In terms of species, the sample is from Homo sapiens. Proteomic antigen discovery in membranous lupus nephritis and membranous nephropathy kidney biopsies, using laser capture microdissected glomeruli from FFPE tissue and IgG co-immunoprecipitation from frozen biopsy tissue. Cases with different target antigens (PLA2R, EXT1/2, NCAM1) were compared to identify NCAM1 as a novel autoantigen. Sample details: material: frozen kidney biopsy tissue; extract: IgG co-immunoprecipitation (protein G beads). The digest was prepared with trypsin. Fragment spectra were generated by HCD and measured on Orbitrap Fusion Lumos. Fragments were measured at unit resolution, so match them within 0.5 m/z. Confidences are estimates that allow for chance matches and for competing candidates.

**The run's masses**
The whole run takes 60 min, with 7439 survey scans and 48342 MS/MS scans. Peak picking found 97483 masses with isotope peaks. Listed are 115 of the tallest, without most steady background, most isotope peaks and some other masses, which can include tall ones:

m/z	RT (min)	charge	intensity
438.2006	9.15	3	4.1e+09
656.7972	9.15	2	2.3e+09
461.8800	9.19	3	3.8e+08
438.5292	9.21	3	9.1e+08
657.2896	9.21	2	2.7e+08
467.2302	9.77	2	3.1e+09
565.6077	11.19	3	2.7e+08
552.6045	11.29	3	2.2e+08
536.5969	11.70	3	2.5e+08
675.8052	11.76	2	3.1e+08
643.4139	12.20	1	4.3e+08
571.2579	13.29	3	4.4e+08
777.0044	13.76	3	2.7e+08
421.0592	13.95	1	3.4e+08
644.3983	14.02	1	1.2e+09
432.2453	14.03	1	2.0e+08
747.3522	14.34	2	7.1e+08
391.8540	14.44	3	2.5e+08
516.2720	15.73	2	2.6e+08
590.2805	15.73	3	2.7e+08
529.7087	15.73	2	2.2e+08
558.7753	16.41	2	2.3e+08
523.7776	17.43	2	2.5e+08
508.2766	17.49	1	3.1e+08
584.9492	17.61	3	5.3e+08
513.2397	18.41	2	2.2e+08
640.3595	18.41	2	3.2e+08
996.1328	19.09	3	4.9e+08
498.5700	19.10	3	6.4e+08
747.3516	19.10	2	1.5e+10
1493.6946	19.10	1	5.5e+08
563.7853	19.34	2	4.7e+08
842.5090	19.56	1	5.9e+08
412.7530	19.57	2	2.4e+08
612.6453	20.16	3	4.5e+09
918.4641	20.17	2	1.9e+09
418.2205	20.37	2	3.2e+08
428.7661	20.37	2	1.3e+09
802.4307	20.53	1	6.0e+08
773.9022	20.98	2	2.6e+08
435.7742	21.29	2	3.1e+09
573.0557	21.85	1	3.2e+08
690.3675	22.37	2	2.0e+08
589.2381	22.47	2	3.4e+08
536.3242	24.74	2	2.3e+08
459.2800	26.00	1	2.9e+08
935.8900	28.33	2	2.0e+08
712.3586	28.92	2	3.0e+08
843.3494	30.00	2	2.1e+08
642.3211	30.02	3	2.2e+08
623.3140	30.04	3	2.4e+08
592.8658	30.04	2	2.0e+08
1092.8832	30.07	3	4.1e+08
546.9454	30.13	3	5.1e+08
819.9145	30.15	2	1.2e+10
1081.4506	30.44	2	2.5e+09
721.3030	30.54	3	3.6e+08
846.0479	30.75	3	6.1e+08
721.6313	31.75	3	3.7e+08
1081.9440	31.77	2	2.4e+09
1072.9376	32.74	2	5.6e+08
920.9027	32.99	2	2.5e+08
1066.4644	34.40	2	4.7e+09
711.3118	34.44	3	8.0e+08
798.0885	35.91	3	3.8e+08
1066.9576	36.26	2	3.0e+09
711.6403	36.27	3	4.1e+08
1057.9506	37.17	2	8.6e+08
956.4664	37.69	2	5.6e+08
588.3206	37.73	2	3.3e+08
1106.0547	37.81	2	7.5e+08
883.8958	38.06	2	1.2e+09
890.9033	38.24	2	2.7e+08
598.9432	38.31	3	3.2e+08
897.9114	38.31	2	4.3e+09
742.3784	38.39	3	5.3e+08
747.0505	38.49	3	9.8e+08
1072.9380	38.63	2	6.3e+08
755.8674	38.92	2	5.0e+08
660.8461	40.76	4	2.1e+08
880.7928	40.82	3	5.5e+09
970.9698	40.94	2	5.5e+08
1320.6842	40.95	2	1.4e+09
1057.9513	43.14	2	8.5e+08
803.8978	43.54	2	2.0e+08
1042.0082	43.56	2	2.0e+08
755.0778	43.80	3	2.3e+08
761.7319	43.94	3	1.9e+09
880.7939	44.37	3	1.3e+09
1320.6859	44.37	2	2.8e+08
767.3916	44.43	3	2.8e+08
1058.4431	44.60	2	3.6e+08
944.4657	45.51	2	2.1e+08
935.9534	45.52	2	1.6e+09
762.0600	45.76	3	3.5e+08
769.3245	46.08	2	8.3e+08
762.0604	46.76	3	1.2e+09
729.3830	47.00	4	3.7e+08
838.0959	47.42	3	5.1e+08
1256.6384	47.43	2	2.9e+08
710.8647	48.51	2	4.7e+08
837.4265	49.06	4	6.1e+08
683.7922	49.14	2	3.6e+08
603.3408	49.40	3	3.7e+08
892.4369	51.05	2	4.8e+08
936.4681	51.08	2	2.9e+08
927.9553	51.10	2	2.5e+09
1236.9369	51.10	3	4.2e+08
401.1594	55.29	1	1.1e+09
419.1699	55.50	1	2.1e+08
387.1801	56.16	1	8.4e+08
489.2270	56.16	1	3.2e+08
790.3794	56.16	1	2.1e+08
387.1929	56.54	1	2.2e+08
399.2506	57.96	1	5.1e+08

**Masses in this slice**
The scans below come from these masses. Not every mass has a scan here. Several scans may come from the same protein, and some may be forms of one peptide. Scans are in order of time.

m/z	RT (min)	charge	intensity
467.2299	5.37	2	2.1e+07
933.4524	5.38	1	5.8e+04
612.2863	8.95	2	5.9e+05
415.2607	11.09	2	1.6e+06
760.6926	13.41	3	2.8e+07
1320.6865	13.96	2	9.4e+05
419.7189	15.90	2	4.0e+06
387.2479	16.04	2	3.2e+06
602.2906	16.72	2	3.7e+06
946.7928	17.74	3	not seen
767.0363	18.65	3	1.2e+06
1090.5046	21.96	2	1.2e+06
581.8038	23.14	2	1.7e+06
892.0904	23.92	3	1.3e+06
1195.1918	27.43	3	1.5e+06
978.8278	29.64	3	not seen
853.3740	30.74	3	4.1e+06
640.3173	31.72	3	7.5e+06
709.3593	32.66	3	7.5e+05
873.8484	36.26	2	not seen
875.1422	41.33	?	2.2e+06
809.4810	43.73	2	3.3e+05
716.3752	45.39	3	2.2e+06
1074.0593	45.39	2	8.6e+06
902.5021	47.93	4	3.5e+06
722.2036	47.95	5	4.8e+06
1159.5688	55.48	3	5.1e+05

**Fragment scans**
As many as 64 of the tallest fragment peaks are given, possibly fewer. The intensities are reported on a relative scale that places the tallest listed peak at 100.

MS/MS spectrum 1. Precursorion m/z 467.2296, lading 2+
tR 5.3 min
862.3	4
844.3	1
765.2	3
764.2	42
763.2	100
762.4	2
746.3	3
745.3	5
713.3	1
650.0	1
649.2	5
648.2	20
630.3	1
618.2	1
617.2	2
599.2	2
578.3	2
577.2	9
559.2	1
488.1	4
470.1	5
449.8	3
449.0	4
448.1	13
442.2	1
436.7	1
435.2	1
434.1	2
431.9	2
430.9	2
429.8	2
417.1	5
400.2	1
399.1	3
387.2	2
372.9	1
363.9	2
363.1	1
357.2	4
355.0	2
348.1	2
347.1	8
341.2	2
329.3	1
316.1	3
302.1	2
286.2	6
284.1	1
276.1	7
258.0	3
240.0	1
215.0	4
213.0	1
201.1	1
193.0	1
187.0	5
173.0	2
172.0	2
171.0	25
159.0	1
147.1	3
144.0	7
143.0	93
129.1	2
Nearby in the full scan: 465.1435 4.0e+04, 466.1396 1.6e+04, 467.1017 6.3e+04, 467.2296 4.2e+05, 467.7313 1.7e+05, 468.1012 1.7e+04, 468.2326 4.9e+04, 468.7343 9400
Assignments: 763.2 is y7; 143.0 is a2; 764.2 is y7 iso1; 171.0 is b2; 648.2 is y6; 448.1 is y4; 577.2 is y5; 347.1 is y3; 276.1 is y2; 286.2 is b3; 649.2 is y6 iso1; 745.3 is y7-H2O; 449.0 is y4 iso1; 357.2 is b4; 862.3 is y8; 147.1 is y1; 578.3 is y5 iso1; 129.1 is y1-H2O
Best match: AVDAETAEK
Match probability: 0.99
Source protein: Immunoglobulin G-binding protein G (spg, P06654, Streptococcus sp.), a common contaminant

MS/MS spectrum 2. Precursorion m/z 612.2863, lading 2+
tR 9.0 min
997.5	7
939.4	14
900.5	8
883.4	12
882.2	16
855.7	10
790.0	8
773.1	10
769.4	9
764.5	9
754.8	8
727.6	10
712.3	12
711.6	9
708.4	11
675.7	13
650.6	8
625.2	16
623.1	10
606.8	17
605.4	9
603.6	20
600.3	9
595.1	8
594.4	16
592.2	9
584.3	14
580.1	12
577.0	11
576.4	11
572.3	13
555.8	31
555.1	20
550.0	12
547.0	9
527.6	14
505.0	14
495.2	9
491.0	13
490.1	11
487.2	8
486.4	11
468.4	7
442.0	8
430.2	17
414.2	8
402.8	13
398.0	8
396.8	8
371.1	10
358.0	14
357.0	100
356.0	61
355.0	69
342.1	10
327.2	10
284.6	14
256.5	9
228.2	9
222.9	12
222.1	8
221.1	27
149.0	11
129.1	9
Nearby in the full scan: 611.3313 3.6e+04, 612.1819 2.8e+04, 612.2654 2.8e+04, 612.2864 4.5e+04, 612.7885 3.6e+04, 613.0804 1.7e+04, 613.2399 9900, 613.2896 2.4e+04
Assignments: 357.0 is y7^2; 430.2 is y4; 882.2 is y9; 939.4 is y10; 712.3 is y7; 342.1 is b5; 769.4 is y8; 228.2 is b3; 129.1 is y1-H2O; 487.2 is y5
Best match: GGP[Oxidation]GGP[Oxidation]GPQGP[Oxidation]P[Oxidation]GK
Match probability: 0.70
Source protein: Collagen alpha-1(III) chain (COL3A1, P02461), if the peptide is right

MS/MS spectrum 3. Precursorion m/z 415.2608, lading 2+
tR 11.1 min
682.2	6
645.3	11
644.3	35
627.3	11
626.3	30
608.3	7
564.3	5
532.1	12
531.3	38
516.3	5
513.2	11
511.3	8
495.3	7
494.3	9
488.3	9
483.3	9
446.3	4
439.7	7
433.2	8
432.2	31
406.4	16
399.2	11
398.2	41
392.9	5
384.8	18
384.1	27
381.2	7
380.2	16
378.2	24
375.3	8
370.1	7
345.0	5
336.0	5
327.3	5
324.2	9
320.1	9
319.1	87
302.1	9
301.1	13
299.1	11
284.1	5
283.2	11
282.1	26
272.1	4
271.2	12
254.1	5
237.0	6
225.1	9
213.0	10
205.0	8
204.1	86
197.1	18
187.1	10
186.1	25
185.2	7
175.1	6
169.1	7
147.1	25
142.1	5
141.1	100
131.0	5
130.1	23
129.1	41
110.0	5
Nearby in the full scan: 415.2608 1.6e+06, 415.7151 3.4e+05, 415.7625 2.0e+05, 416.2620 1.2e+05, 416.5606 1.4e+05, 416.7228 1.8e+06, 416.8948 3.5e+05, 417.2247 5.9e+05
Assignments: 204.1 is y2; 398.2 is b4; 129.1 is y1-H2O; 531.3 is y5; 644.3 is y6; 432.2 is y4; 626.3 is b6; 282.1 is b3-NH3; 147.1 is y1; 186.1 is b2; 406.4 is prec-H2O^2; 380.2 is b4-H2O; 271.2 is a3; 532.1 is y5 iso1; 645.3 is y6 iso1; 299.1 is b3; 399.2 is b4 iso1; 513.2 is y5-H2O; 433.2 is y4 iso1; 169.1 is b2-NH3; 608.3 is b6-H2O
Best match: GKLVEVGK
Match probability: 0.98
Source protein: Putative serine protease 46 (PRSS46P, E5RG02)

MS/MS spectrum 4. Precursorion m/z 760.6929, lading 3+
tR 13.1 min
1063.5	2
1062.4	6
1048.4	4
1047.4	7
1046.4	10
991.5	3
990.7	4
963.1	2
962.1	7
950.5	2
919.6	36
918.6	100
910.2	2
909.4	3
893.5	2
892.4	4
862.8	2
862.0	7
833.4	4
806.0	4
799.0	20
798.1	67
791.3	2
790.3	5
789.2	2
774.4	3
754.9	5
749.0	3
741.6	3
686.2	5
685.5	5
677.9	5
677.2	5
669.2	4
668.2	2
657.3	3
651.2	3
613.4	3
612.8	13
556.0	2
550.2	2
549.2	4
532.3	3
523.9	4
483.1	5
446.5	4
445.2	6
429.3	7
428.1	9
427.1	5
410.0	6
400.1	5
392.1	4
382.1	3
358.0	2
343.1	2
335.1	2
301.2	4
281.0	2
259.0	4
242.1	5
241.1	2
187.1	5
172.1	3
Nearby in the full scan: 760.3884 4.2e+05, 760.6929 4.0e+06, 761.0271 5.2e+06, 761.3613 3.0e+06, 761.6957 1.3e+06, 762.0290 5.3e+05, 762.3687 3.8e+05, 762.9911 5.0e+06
Assignments: none
Best match: not identified

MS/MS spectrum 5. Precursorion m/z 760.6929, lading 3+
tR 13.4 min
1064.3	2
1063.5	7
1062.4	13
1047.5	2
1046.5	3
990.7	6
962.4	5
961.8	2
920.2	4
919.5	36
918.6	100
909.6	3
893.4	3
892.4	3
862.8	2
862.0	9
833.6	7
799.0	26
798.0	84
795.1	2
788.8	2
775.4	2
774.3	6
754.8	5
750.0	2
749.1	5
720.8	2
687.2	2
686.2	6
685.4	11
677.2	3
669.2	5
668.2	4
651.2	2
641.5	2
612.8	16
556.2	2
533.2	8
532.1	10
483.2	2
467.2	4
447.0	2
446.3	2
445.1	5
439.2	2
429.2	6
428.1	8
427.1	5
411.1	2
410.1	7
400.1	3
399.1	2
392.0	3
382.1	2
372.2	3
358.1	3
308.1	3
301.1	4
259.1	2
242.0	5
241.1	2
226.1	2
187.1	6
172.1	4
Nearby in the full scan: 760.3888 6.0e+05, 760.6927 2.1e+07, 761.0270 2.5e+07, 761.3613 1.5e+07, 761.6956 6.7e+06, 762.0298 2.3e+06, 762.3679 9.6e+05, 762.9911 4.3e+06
Assignments: 918.6 is y21^2; 798.0 is y18^2; 612.8 is y21^3; 1062.4 is y12; 685.4 is y15^2; 862.0 is y20^2; 428.1 is b5-NH3; 1063.5 is y12 iso1; 833.6 is y19^2; 686.2 is b8; 990.7 is y23^2; 669.2 is b8-NH3; 445.1 is b5; 427.1 is b5-H2O; 668.2 is b8-H2O; 301.1 is b3; 358.1 is b4; 892.4 is y10; 372.2 is y4; 720.8 is y16^2; 687.2 is b8 iso1
Best match: GENGSP[Oxidation]GAPGAP[Oxidation]GHP[Oxidation]GPP[Oxidation]GPVGPAGK
Match probability: 0.50
Lower-ranked matches: GENGSP[Oxidation]GAPGAP[Oxidation]GHP[Oxidation]GPPGP[Oxidation]VGPAGK (prob. 0.15)
Source protein: Collagen alpha-1(III) chain (COL3A1, P02461), if the peptide is right

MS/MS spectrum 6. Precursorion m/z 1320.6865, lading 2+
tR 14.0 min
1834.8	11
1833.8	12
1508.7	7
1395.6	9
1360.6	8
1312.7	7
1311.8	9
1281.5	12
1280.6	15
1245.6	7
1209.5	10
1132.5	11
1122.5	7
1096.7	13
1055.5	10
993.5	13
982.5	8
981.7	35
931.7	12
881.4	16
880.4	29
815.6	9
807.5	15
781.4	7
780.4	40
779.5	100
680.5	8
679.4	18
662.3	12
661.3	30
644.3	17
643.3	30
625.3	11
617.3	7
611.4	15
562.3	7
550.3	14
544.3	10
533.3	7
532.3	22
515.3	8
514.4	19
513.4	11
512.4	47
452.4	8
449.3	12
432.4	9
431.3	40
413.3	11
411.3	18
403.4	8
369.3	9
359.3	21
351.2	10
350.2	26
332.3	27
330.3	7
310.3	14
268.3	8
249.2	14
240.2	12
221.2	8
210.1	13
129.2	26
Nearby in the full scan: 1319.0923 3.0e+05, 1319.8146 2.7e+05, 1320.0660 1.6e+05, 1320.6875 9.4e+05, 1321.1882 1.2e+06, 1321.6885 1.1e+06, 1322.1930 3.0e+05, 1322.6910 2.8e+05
Assignments: 779.5 is y7; 512.4 is y4; 431.3 is b4-H2O; 780.4 is y7 iso1; 981.7 is y18^2; 661.3 is b6-H2O; 880.4 is y8; 332.3 is b3-H2O; 350.2 is b3; 129.2 is y1-H2O; 532.3 is b5-H2O; 679.4 is b6; 411.3 is y3; 881.4 is y8 iso1; 611.4 is y5; 1280.6 is y12; 807.5 is b7; 550.3 is b5; 310.3 is y2; 249.2 is b2; 1096.7 is y20^2; 993.5 is y9; 662.3 is b6-H2O iso1; 449.3 is b4; 931.7 is b17^2; 1281.5 is y12 iso1; 513.4 is y4 iso1; 1132.5 is b10; 1311.8 is prec-H2O^2; 432.4 is b4-H2O iso1; 221.2 is a2; 680.5 is b6 iso1; 1360.6 is b12; 1245.6 is b11; 1122.5 is y10; 1508.7 is y14
Best match: TFTVTEKPEVIDASELTPAVTTYK
Match probability: 0.99
Source protein: Immunoglobulin G-binding protein G (spg, P06654, Streptococcus sp.), a common contaminant

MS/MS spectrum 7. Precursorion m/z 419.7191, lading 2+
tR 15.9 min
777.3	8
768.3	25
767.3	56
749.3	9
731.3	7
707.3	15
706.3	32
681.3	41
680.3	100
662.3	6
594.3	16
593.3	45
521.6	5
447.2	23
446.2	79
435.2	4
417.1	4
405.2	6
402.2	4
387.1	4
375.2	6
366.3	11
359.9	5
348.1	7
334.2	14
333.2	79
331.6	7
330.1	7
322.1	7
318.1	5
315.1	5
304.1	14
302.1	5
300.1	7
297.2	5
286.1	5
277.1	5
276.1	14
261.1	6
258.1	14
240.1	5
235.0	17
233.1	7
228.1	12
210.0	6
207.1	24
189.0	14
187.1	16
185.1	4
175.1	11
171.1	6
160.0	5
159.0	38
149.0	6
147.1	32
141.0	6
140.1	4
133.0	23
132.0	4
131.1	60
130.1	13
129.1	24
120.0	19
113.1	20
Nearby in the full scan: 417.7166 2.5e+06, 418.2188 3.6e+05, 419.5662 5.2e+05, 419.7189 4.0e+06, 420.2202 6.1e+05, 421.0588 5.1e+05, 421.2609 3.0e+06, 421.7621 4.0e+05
Assignments: 680.3 is y6; 333.2 is y3; 446.2 is y4; 131.1 is a2; 767.3 is y7; 593.3 is y5; 681.3 is y6 iso1; 159.0 is b2; 147.1 is y1; 768.3 is y7 iso1; 129.1 is y1-H2O; 447.2 is y4 iso1; 120.0 is imm F; 594.3 is y5 iso1; 258.1 is y2-H2O; 276.1 is y2; 228.1 is b3-H2O; 749.3 is y7-H2O; 141.0 is b2-H2O; 662.3 is y6-H2O; 297.2 is y5^2; 315.1 is y3-H2O
Best match: ASSFLGEK
Match probability: 0.99
Source protein: Complement C4-B (C4B, P0C0L5)

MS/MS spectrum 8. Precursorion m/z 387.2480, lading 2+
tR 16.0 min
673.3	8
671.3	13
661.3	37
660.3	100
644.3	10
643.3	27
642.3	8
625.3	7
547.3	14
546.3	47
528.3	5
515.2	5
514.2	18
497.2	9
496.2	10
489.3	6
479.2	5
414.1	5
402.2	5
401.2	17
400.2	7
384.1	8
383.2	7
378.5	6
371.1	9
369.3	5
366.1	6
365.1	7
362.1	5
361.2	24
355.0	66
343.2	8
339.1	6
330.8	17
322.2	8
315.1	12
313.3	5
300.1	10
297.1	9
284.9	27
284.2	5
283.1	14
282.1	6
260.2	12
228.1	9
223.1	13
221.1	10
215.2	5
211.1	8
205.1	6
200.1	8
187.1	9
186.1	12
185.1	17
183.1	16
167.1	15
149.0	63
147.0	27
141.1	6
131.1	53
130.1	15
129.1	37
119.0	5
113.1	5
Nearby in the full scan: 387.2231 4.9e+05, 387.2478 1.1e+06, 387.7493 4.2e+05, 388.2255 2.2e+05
Assignments: 660.3 is y6; 546.3 is y5; 129.1 is y1-H2O; 661.3 is y6 iso1; 147.0 is y1; 284.9 is b3; 643.3 is y6-NH3; 361.2 is y3; 514.2 is b5; 330.8 is y6^2; 547.3 is y5 iso1; 260.2 is y2; 644.3 is y6-NH3 iso1; 496.2 is b5-H2O; 228.1 is b2; 343.2 is y3-H2O; 211.1 is b2-NH3; 642.3 is y6-H2O; 200.1 is a2; 489.3 is y4; 515.2 is b5 iso1; 362.1 is y3 iso1; 528.3 is y5-H2O
Best match: INGKTLK
Match probability: 0.50
Lower-ranked matches: LNGKTLK (prob. 0.50)
Source protein: Immunoglobulin G-binding protein G (spg, P06654, Streptococcus sp.), a common contaminant

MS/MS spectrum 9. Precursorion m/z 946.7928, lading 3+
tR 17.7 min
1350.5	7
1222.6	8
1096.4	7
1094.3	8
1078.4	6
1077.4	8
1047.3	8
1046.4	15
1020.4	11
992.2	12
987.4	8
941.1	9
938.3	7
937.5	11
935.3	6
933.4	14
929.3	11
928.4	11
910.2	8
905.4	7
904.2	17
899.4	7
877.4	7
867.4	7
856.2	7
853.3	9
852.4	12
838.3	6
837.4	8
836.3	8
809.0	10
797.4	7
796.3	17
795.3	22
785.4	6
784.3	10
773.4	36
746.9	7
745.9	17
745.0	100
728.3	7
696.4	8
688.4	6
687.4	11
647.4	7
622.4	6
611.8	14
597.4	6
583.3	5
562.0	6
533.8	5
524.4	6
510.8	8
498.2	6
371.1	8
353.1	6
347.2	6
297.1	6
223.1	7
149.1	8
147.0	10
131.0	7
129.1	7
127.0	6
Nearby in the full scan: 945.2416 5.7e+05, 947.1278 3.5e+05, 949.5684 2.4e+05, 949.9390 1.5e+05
Assignments: 745.0 is y17^2; 773.4 is y18^2; 795.3 is y8; 904.2 is y31^3; 611.8 is b14^2 or y14^2; 852.4 is y9; 992.2 is y23^2; 687.4 is y16-H2O^2; 1020.4 is y11 or y24^2; 809.0 is y19^2; 147.0 is y1; 910.2 is b22^2; 510.8 is y11^2; 1222.6 is b14; 1077.4 is y12; 696.4 is y16^2; 1350.5 is b16; 647.4 is b15^2; 856.2 is b10; 935.3 is b11-H2O; 1078.4 is y12 iso1; 533.8 is b12^2
Best match: GAP[Oxidation]GEKGEGGPP[Oxidation]GVAGPP[Oxidation]GGSGPAGPP[Oxidation]GPQGVK
Match probability: 0.30
Source protein: Collagen alpha-1(III) chain (COL3A1, P02461), if the peptide is right

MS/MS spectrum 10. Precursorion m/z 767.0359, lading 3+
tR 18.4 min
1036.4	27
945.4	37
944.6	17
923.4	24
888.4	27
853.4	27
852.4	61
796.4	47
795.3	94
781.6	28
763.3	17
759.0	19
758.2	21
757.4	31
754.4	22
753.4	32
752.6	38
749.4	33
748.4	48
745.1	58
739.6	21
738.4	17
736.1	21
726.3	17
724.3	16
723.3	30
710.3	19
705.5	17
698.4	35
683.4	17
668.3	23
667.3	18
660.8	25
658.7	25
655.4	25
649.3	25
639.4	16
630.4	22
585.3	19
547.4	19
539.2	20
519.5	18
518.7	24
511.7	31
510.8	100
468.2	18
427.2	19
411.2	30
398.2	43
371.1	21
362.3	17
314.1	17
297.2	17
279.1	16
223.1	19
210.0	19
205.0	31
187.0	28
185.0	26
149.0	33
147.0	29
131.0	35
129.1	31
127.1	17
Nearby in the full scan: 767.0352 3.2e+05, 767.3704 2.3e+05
Assignments: 795.3 is y8; 852.4 is y9; 796.4 is y8 iso1; 752.6 is b19^2 or y17^2; 698.4 is y7; 129.1 is y1-H2O; 147.0 is y1; 781.6 is y18^2; 187.0 is b2; 1036.4 is y11; 853.4 is y9 iso1; 518.7 is y11^2; 923.4 is y10; 710.3 is a9; 585.3 is y6; 547.4 is y12^2; 667.3 is b8
Best match: GEGGPP[Oxidation]GVAGPP[Oxidation]GGSGP[Oxidation]AGPP[Oxidation]GPQGVK
Match probability: 0.30
Lower-ranked matches: GEGGP[Oxidation]P[Oxidation]GVAGPP[Oxidation]GGSGPAGPP[Oxidation]GPQGVK (prob. 0.25); GEGGP[Oxidation]PGVAGPP[Oxidation]GGSGP[Oxidation]AGPP[Oxidation]GPQGVK (prob. 0.05)
Source protein: Collagen alpha-1(III) chain (COL3A1, P02461), if the peptide is right

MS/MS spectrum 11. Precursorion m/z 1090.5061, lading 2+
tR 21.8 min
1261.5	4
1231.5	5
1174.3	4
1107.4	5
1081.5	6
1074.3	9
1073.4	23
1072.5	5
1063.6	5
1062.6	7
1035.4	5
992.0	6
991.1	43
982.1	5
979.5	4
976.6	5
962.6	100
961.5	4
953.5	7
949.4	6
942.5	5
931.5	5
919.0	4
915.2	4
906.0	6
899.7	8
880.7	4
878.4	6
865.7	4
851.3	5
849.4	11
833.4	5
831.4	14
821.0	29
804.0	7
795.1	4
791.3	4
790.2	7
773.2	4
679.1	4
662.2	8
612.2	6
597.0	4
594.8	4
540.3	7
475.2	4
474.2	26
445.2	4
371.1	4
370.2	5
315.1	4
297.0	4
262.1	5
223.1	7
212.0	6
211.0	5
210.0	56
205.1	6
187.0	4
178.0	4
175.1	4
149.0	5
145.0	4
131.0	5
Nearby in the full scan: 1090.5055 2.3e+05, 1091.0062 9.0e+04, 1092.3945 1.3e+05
Assignments: 962.6 is y20^2; 991.1 is y21^2; 821.0 is y17^2; 474.2 is y4; 1073.4 is y10; 849.4 is y18^2; 1074.3 is y10 iso1; 662.2 is y6; 790.2 is y7; 540.3 is b7; 1081.5 is prec-H2O^2; 949.4 is b12; 878.4 is b11; 906.0 is y19^2; 1107.4 is b14; 370.2 is b5; 942.5 is y9-H2O; 1231.5 is y12; 791.3 is y7 iso1; 175.1 is y1; 475.2 is y4 iso1; 773.2 is y7-NH3
Best match: GAAGP[Oxidation]P[Oxidation]GPP[Oxidation]GAAGTP[Oxidation]GLQGMP[Oxidation]GER
Match probability: 0.70
Source protein: Collagen alpha-1(III) chain (COL3A1, P02461), if the peptide is right

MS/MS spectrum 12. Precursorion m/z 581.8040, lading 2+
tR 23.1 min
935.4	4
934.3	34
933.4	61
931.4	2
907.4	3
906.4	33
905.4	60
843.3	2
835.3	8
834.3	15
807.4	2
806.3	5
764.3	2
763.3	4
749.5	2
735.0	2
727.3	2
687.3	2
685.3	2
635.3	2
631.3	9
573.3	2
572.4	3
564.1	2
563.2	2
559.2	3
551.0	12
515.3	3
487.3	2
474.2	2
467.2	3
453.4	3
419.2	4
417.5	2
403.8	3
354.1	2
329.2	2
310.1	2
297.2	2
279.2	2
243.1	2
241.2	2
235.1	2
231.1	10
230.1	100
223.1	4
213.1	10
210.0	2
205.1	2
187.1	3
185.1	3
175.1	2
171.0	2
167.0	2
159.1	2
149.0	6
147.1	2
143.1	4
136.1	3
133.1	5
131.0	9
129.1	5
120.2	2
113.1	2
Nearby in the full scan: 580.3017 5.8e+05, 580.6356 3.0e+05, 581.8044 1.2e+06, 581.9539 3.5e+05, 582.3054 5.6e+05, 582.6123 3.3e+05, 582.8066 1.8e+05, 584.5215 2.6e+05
Assignments: 230.1 is y2; 933.4 is b9; 934.3 is b9 iso1; 834.3 is b8; 213.1 is y2-NH3; 835.3 is b8 iso1; 133.1 is y1; 806.3 is a8; 419.2 is b3; 329.2 is y3; 235.1 is a2; 687.3 is b7
Best match: YVRPGGGFVPN
Match probability: 0.99
Source protein: Glutathione peroxidase 3 (GPX3, P22352)

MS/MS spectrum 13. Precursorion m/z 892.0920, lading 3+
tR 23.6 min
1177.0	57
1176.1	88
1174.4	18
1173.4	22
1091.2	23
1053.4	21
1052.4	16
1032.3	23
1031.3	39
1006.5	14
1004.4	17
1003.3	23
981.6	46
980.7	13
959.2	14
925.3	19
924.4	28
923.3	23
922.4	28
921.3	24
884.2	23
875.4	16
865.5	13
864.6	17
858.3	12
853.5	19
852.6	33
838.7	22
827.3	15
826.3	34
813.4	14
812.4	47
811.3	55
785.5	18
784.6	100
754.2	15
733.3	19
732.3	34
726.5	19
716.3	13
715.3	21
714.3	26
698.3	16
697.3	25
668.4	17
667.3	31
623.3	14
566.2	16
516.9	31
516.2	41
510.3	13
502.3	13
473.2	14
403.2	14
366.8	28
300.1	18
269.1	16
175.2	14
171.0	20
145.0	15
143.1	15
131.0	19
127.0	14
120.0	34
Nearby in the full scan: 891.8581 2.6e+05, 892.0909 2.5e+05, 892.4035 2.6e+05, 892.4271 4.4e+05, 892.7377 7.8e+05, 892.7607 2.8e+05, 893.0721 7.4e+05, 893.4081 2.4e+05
Assignments: 811.3 is y9; 120.0 is imm F; 852.6 is y19^2; 667.3 is y7; 924.4 is y10 or y21^2; 714.3 is b8; 697.3 is b8-NH3; 668.4 is y7 iso1; 1052.4 is y12; 754.2 is y8; 473.2 is b5; 175.2 is y1
Best match: GFPGNP[Oxidation]GAP[Oxidation]GSP[Oxidation]GPAGQQGAIGSP[Oxidation]GPAGPR
Match probability: 0.30
Source protein: Collagen alpha-1(III) chain (COL3A1, P02461), if the peptide is right

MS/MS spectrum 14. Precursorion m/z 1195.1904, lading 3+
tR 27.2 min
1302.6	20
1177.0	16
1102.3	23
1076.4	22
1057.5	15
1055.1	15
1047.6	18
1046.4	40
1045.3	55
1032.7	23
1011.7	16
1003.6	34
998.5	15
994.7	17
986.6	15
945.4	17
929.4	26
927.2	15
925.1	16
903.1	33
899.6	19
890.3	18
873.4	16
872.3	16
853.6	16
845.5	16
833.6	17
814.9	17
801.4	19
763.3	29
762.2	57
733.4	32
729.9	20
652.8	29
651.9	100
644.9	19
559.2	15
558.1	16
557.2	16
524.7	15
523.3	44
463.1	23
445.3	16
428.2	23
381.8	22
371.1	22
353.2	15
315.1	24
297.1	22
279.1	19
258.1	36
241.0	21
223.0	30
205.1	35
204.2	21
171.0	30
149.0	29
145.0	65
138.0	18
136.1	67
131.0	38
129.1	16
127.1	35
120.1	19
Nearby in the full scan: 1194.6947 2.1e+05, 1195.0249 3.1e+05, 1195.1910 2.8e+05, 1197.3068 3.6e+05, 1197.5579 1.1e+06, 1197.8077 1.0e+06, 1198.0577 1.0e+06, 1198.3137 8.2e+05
Assignments: none
Best match: no confident match

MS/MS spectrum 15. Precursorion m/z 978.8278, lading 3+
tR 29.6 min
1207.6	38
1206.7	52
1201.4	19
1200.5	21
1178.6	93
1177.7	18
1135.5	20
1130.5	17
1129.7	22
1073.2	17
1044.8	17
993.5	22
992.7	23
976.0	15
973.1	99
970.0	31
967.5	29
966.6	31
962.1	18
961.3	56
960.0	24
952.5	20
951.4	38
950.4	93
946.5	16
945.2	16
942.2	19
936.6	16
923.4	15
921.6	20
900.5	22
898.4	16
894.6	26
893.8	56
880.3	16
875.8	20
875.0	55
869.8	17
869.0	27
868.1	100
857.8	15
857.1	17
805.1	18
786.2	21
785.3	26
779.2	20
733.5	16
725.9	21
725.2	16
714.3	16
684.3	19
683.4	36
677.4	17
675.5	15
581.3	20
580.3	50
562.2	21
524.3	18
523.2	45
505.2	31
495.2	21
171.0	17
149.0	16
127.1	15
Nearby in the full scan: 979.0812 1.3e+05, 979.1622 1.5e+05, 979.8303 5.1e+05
Assignments: 868.1 is y19^2; 973.1 is prec-H2O^3; 950.4 is y10; 893.8 is y30^3; 875.0 is y29^3; 1206.7 is y27^2; 580.3 is b7; 523.2 is b6; 951.4 is y10 iso1; 683.4 is y7; 505.2 is b6-H2O; 900.5 is b20^2; 993.5 is b23^2; 1129.7 is y25^2; 562.2 is b7-H2O; 1200.5 is b14; 495.2 is y5-H2O or a6; 1135.5 is y13; 581.3 is b7 iso1; 684.3 is y7 iso1; 1201.4 is b14 iso1; 524.3 is b6 iso1; 1044.8 is y23^2; 1073.2 is y24^2; 677.4 is b8; 725.2 is y16^2; 127.1 is a2
Best match: GPTGPIGPP[Oxidation]GPAGQP[Oxidation]GDKGEGGAPGLP[Oxidation]GIAGPR
Match probability: 0.35
Source protein: Collagen alpha-1(III) chain (COL3A1, P02461), if the peptide is right

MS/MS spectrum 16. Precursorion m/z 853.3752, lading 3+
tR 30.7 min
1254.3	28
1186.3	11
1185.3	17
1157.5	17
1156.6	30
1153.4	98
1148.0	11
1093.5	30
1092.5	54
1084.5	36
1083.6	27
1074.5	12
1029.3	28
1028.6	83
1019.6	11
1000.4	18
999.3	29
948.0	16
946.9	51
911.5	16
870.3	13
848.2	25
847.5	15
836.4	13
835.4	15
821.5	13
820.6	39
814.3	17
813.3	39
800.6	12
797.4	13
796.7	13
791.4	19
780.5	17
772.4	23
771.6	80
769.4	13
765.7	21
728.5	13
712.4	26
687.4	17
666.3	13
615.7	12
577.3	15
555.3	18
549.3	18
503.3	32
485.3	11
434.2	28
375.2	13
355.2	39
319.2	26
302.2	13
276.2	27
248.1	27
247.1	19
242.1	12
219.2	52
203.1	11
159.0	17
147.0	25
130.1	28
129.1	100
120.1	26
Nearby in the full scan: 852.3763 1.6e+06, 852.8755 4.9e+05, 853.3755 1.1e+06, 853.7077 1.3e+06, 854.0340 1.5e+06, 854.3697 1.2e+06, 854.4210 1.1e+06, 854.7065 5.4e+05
Assignments: 129.1 is y1-H2O; 1028.6 is y18^2; 771.6 is y20^3 or b14-H2O^2; 1092.5 is y19^2; 219.2 is a2; 946.9 is y17^2; 820.6 is y21^3; 813.3 is y7; 1084.5 is b9-H2O; 503.3 is b4; 1156.6 is y20^2; 999.3 is y8; 434.2 is y4; 1083.6 is y19-H2O^2; 248.1 is y2; 319.2 is y3; 712.4 is y6; 120.1 is imm F; 147.0 is y1; 247.1 is b2; 549.3 is y5; 1000.4 is y8 iso1; 780.5 is b14^2; 159.0 is imm W; 814.3 is y7 iso1; 687.4 is b12^2; 911.5 is y16^2; 847.5 is prec-H2O^3; 375.2 is b3; 666.3 is b5; 302.2 is y3-NH3; 1074.5 is a9; 1019.6 is y18-H2O^2; 485.3 is b4-H2O
Best match: VFKQYANDNGVDGEWTYDDATK + a sodium ion in place of a proton (+21.982 Da) (site open)
Match probability: 0.90
Source protein: Immunoglobulin G-binding protein G (spg, P06654, Streptococcus sp.), a common contaminant

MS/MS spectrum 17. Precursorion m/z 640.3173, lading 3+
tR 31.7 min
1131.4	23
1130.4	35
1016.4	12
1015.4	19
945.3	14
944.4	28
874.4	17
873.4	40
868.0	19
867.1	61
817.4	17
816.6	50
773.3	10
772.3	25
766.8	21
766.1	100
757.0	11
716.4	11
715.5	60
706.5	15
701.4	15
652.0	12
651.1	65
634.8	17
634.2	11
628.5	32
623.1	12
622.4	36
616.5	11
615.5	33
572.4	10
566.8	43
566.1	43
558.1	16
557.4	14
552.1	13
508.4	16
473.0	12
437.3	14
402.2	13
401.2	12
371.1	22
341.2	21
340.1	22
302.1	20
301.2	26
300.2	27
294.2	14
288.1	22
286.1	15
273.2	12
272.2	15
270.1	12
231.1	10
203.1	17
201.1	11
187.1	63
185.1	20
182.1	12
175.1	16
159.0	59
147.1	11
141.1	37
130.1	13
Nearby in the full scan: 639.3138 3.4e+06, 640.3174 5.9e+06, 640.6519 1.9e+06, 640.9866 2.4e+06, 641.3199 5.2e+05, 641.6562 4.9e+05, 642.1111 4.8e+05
Assignments: 766.1 is y14^2; 651.1 is y12^2; 187.1 is b2; 867.1 is y16^2; 715.5 is y6 or y13^2; 159.0 is a2; 816.6 is y7 or y15^2; 566.8 is y10^2; 615.5 is y11^2 or y17-H2O^3; 288.1 is b3; 371.1 is b4-H2O; 294.2 is y2; 130.1 is y1-NH3; 270.1 is b3-H2O; 147.1 is y1
Best match: GETTTKAVDAETAEKAFK and a sodium ion in place of a proton (+21.982 Da), position not fixed by the fragments
Match probability: 0.90
Source protein: Immunoglobulin G-binding protein G (spg, P06654, Streptococcus sp.), a common contaminant

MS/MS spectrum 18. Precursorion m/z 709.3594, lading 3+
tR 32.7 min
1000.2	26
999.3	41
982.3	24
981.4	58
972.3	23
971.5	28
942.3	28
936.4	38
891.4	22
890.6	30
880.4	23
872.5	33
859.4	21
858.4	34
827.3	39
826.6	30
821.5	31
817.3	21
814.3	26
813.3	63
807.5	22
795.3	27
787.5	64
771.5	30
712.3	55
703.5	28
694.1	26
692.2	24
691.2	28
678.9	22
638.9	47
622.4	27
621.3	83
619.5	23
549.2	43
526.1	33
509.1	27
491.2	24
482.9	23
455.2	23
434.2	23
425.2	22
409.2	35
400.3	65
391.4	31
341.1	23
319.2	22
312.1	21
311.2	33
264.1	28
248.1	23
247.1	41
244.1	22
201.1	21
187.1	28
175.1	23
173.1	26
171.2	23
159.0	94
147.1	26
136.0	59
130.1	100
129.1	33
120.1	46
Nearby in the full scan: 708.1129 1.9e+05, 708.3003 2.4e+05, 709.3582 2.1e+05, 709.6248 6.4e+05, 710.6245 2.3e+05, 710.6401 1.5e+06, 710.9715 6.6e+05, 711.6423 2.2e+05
Assignments: 621.3 is y5; 120.1 is imm F; 936.4 is y8; 311.2 is y5^2 or b3-H2O; 821.5 is y7; 771.5 is y14^2 or b7; 703.5 is prec-H2O^3; 622.4 is y5 iso1; 173.1 is a2; 175.1 is y1; 425.2 is y3; 201.1 is b2
Best match: LSQQQADGSFQDLSPVIHR
Match probability: 0.90
Source protein: Complement C4-B (C4B, P0C0L5)

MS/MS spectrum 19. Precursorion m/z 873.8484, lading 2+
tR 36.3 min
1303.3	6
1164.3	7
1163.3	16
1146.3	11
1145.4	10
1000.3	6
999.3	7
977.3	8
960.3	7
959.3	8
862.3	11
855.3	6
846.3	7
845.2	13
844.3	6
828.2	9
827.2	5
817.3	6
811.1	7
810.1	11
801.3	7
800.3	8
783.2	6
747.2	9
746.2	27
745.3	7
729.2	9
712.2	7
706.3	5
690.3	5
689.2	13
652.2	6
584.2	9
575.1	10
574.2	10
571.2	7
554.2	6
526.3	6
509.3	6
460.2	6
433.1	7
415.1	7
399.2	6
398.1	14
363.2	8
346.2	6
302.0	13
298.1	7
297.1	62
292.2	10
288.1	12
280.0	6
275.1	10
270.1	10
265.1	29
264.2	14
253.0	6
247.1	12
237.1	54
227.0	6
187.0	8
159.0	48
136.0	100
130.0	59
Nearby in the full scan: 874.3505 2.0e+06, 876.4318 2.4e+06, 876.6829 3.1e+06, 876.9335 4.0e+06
Assignments: 136.0 is imm Y; 297.1 is y2; 159.0 is imm W; 746.2 is b7-NH3; 1163.3 is b11; 264.2 is a2; 398.1 is y3; 845.2 is b8-NH3; 689.2 is b6-NH3; 862.3 is b8; 1145.4 is b11-H2O; 575.1 is b5-NH3; 292.2 is b2; 574.2 is b5-H2O; 275.1 is b2-NH3; 584.2 is y4; 747.2 is b7-NH3 iso1; 977.3 is b9; 959.3 is b9-H2O; 363.2 is b3; 1164.3 is b11 iso1; 846.3 is b8-NH3 iso1; 745.3 is b7-H2O; 346.2 is b3-NH3; 460.2 is b4-NH3; 280.0 is y2-NH3; 844.3 is b8-H2O; 706.3 is b6; 690.3 is b6-NH3 iso1
Best match: QYANDNGVDGEWTYD
Match probability: 0.99
Source protein: Immunoglobulin G-binding protein G (spg, P06654, Streptococcus sp.), a common contaminant

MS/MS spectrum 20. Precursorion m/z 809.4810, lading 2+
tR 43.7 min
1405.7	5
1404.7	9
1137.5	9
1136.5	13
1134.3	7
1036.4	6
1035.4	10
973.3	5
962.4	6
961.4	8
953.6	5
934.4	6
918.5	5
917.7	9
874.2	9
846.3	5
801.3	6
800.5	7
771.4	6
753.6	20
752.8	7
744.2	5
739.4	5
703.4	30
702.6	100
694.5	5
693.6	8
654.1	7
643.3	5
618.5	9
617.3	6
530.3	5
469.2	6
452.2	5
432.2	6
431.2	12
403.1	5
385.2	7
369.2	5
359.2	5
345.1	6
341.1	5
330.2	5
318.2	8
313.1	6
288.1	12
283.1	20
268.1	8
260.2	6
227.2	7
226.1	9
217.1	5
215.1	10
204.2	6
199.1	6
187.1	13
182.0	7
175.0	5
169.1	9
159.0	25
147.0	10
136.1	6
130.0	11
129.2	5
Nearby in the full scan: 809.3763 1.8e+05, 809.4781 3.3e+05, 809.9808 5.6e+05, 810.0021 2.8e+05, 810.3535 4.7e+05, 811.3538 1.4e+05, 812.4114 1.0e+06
Assignments: 702.6 is y13^2; 1136.5 is y10; 187.1 is a2 or y2-NH3; 431.2 is y4; 130.0 is y1-NH3; 215.1 is b2; 147.0 is y1; 618.5 is y11^2; 1137.5 is y10 iso1; 318.2 is y3; 800.5 is prec-H2O^2; 136.1 is imm Y; 934.4 is y8; 204.2 is y2; 771.4 is y7; 530.3 is y5; 643.3 is y6
Best match: LTPAVTTYKLVINGK
Match probability: 0.99
Source protein: Immunoglobulin G-binding protein G (spg, P06654, Streptococcus sp.), a common contaminant

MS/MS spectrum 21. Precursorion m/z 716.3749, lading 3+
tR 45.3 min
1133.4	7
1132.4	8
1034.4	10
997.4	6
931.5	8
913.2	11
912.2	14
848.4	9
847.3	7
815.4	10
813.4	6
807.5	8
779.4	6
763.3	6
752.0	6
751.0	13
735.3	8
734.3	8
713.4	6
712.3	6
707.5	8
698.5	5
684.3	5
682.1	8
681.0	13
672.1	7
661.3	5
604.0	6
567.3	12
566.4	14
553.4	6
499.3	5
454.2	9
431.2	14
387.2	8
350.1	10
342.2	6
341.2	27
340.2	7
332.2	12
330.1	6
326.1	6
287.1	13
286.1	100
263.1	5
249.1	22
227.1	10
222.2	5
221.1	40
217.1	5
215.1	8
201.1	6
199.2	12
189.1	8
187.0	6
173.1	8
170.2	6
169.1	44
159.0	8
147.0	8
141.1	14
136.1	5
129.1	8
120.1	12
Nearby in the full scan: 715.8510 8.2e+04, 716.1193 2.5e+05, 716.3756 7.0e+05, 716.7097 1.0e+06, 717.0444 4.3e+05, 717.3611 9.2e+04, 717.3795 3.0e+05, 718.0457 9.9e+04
Compared with scan 6, the neutral mass is about 493.26 Da lighter. Shared peaks include scan 6's b2, b3, b7, b10 and b17^2. Moved by the same mass: scan 6's y7 to 286.1 (y3 here), y8 to 387.2 (y4 here).
Assignments: 286.1 is y3; 221.1 is a2; 249.1 is b2; 431.2 is b4-H2O; 751.0 is b14-H2O^2; 681.0 is b12^2; 120.1 is imm F; 332.2 is b3-H2O; 815.4 is b15-H2O^2; 350.1 is b3; 1132.4 is b10; 931.5 is b17^2; 387.2 is y4; 189.1 is y2; 807.5 is b7; 1133.4 is b10 iso1; 661.3 is b6-H2O
Best match: TFTVTEKPEVIDASELTPAV
Match probability: 0.90
Source protein: Immunoglobulin G-binding protein G (spg, P06654, Streptococcus sp.), a common contaminant

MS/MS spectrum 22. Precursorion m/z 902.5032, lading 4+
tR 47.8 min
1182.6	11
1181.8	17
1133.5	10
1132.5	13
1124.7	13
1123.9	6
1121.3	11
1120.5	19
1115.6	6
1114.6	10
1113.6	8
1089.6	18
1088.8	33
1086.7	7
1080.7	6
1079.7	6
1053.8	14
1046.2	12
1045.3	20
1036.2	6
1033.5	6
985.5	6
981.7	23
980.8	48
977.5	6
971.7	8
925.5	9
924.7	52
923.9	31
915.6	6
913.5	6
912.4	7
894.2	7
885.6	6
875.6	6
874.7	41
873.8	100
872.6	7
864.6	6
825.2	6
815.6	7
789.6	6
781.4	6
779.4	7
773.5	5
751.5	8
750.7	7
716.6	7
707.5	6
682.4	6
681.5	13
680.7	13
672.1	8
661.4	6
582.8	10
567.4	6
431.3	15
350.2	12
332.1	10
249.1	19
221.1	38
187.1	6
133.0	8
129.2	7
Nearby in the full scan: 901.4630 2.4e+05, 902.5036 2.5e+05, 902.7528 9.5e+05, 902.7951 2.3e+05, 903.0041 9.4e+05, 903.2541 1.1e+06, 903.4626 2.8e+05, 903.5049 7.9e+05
Against scan 6, this peptide measures about 966.63 Da heavier. Recurring here: that scan's b2, b3 and b10.
Assignments: 873.8 is y16^2; 980.8 is y18^2; 221.1 is a2; 1088.8 is y20^2; 923.9 is y17^2; 1045.3 is y19^2; 249.1 is b2; 1120.5 is y31^3; 1181.8 is y22^2; 431.3 is b4-H2O; 1053.8 is y29^3; 680.7 is b12^2 or y12-H2O^2; 1132.5 is b10; 350.2 is b3; 332.1 is b3-H2O; 1114.6 is b10-H2O or y31-H2O^3; 1133.5 is b10 iso1; 582.8 is y16^3; 1113.6 is y10; 716.6 is b13^2; 129.2 is y1-H2O; 779.4 is a7; 872.6 is y8; 864.6 is y16-H2O^2; 985.5 is y9; 661.4 is b6-H2O; 1033.5 is b9; 1036.2 is y19-H2O^2; 1079.7 is y20-H2O^2; 773.5 is y7
Best match: TFTVTEKPEVIDASELTPAVTTYKLVINGKTLK
Match probability: 0.99
Source protein: Immunoglobulin G-binding protein G (spg, P06654, Streptococcus sp.), a common contaminant

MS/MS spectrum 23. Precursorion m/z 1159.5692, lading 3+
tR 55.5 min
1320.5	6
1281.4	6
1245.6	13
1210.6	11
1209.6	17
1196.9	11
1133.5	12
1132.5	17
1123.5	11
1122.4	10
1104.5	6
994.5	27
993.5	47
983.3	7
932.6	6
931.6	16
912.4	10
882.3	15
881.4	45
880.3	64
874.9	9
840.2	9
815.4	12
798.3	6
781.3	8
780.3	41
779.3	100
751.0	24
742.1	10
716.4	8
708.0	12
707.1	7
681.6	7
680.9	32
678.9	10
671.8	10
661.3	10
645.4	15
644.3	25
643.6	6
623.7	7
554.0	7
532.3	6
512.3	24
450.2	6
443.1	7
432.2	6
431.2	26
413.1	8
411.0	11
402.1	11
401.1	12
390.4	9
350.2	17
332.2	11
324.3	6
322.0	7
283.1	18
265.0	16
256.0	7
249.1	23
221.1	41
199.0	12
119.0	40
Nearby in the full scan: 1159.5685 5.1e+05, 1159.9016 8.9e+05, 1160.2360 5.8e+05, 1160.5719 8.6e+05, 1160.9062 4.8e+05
Assignments: 779.3 is b16^2; 431.2 is y4-NH3 or y8^2; 931.6 is y9-NH3; 1123.5 is b24-H3PO4^2; 643.6 is b7; 932.6 is y9-NH3 iso1; 1320.5 is y28-H3PO4^2
Best match: SLGSVQAPSYGARPVSSAAS[Phospho]VYAGAGGSGSRISVSR
Match probability: 0.10
Lower-ranked matches: SLGSVQAPSYGARPVSSAASVYAGAGGS[Phospho]GSRISVSR (prob. 0.05); SLGSVQAPSYGARPVSSAASVYAGAGGSGSRISVS[Phospho]R (prob. 0.05); SLGSVQAPSYGARPVSS[Phospho]AASVYAGAGGSGSRISVSR (prob. 0.05)
Source protein: Keratin, type I cytoskeletal 18 (KRT18, P05783) (or a close relative), if the peptide is right

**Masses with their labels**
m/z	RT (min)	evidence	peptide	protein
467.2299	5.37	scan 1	AVDAETAEK	spg of Streptococcus sp., a contaminant
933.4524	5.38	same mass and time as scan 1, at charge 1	AVDAETAEK	spg of Streptococcus sp., a contaminant
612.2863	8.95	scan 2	GGP[Oxidation]GGP[Oxidation]GPQGP[Oxidation]P[Oxidation]GK (uncertain)	COL3A1, if the peptide is right
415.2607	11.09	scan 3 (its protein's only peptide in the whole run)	GKLVEVGK	PRSS46P (rests on one peptide)
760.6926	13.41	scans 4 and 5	GENGSP[Oxidation]GAPGAP[Oxidation]GHP[Oxidation]GPP[Oxidation]GPVGPAGK (uncertain)	COL3A1, if the peptide is right
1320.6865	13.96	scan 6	TFTVTEKPEVIDASELTPAVTTYK	spg of Streptococcus sp., a contaminant
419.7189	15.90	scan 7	ASSFLGEK	C4B
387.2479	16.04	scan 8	INGKTLK (I or L uncertain)	spg of Streptococcus sp., a contaminant
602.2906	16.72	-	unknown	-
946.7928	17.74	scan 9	GAP[Oxidation]GEKGEGGPP[Oxidation]GVAGPP[Oxidation]GGSGPAGPP[Oxidation]GPQGVK (only a guess)	COL3A1, if the peptide is right
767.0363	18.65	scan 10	GEGGPP[Oxidation]GVAGPP[Oxidation]GGSGP[Oxidation]AGPP[Oxidation]GPQGVK (only a guess)	COL3A1, if the peptide is right
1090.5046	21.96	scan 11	GAAGP[Oxidation]P[Oxidation]GPP[Oxidation]GAAGTP[Oxidation]GLQGMP[Oxidation]GER (uncertain)	COL3A1, if the peptide is right
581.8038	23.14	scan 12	YVRPGGGFVPN	GPX3
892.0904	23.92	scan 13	GFPGNP[Oxidation]GAP[Oxidation]GSP[Oxidation]GPAGQQGAIGSP[Oxidation]GPAGPR (only a guess)	COL3A1, if the peptide is right
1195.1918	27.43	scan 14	unknown	-
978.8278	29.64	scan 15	GPTGPIGPP[Oxidation]GPAGQP[Oxidation]GDKGEGGAPGLP[Oxidation]GIAGPR (only a guess)	COL3A1, if the peptide is right
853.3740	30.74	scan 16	VFKQYANDNGVDGEWTYDDATK and a sodium ion in place of a proton (+21.982 Da), position not fixed by the fragments	spg of Streptococcus sp., a contaminant
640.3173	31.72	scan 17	GETTTKAVDAETAEKAFK plus a sodium ion in place of a proton (+21.982 Da), site not determined	spg of Streptococcus sp., a contaminant
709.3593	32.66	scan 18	LSQQQADGSFQDLSPVIHR	C4B
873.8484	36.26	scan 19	QYANDNGVDGEWTYD	spg of Streptococcus sp., a contaminant
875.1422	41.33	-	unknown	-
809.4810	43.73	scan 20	LTPAVTTYKLVINGK	spg of Streptococcus sp., a contaminant
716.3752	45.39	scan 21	TFTVTEKPEVIDASELTPAV	spg of Streptococcus sp., a contaminant
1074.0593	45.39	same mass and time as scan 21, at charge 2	TFTVTEKPEVIDASELTPAV	spg of Streptococcus sp., a contaminant
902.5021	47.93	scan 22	TFTVTEKPEVIDASELTPAVTTYKLVINGKTLK	spg of Streptococcus sp., a contaminant
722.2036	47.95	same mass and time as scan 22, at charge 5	TFTVTEKPEVIDASELTPAVTTYKLVINGKTLK	spg of Streptococcus sp., a contaminant
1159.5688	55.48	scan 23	SLGSVQAPSYGARPVSSAAS[Phospho]VYAGAGGSGSRISVSR (only a guess)	KRT18 (or a close relative), if the peptide is right

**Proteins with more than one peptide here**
- Scans 1, 6, 8, 16, 17, 19, 20, 21 and 22: 9 peptides of Immunoglobulin G-binding protein G (spg, P06654, Streptococcus sp.), a common contaminant. These scans cover residues 233-239 and 255-327 of its 448 residues.
- Scans 7 and 18: 2 peptides of Complement C4-B (C4B, P0C0L5). These scans cover residues 1108-1126 and 1175-1182 of its 1744 residues.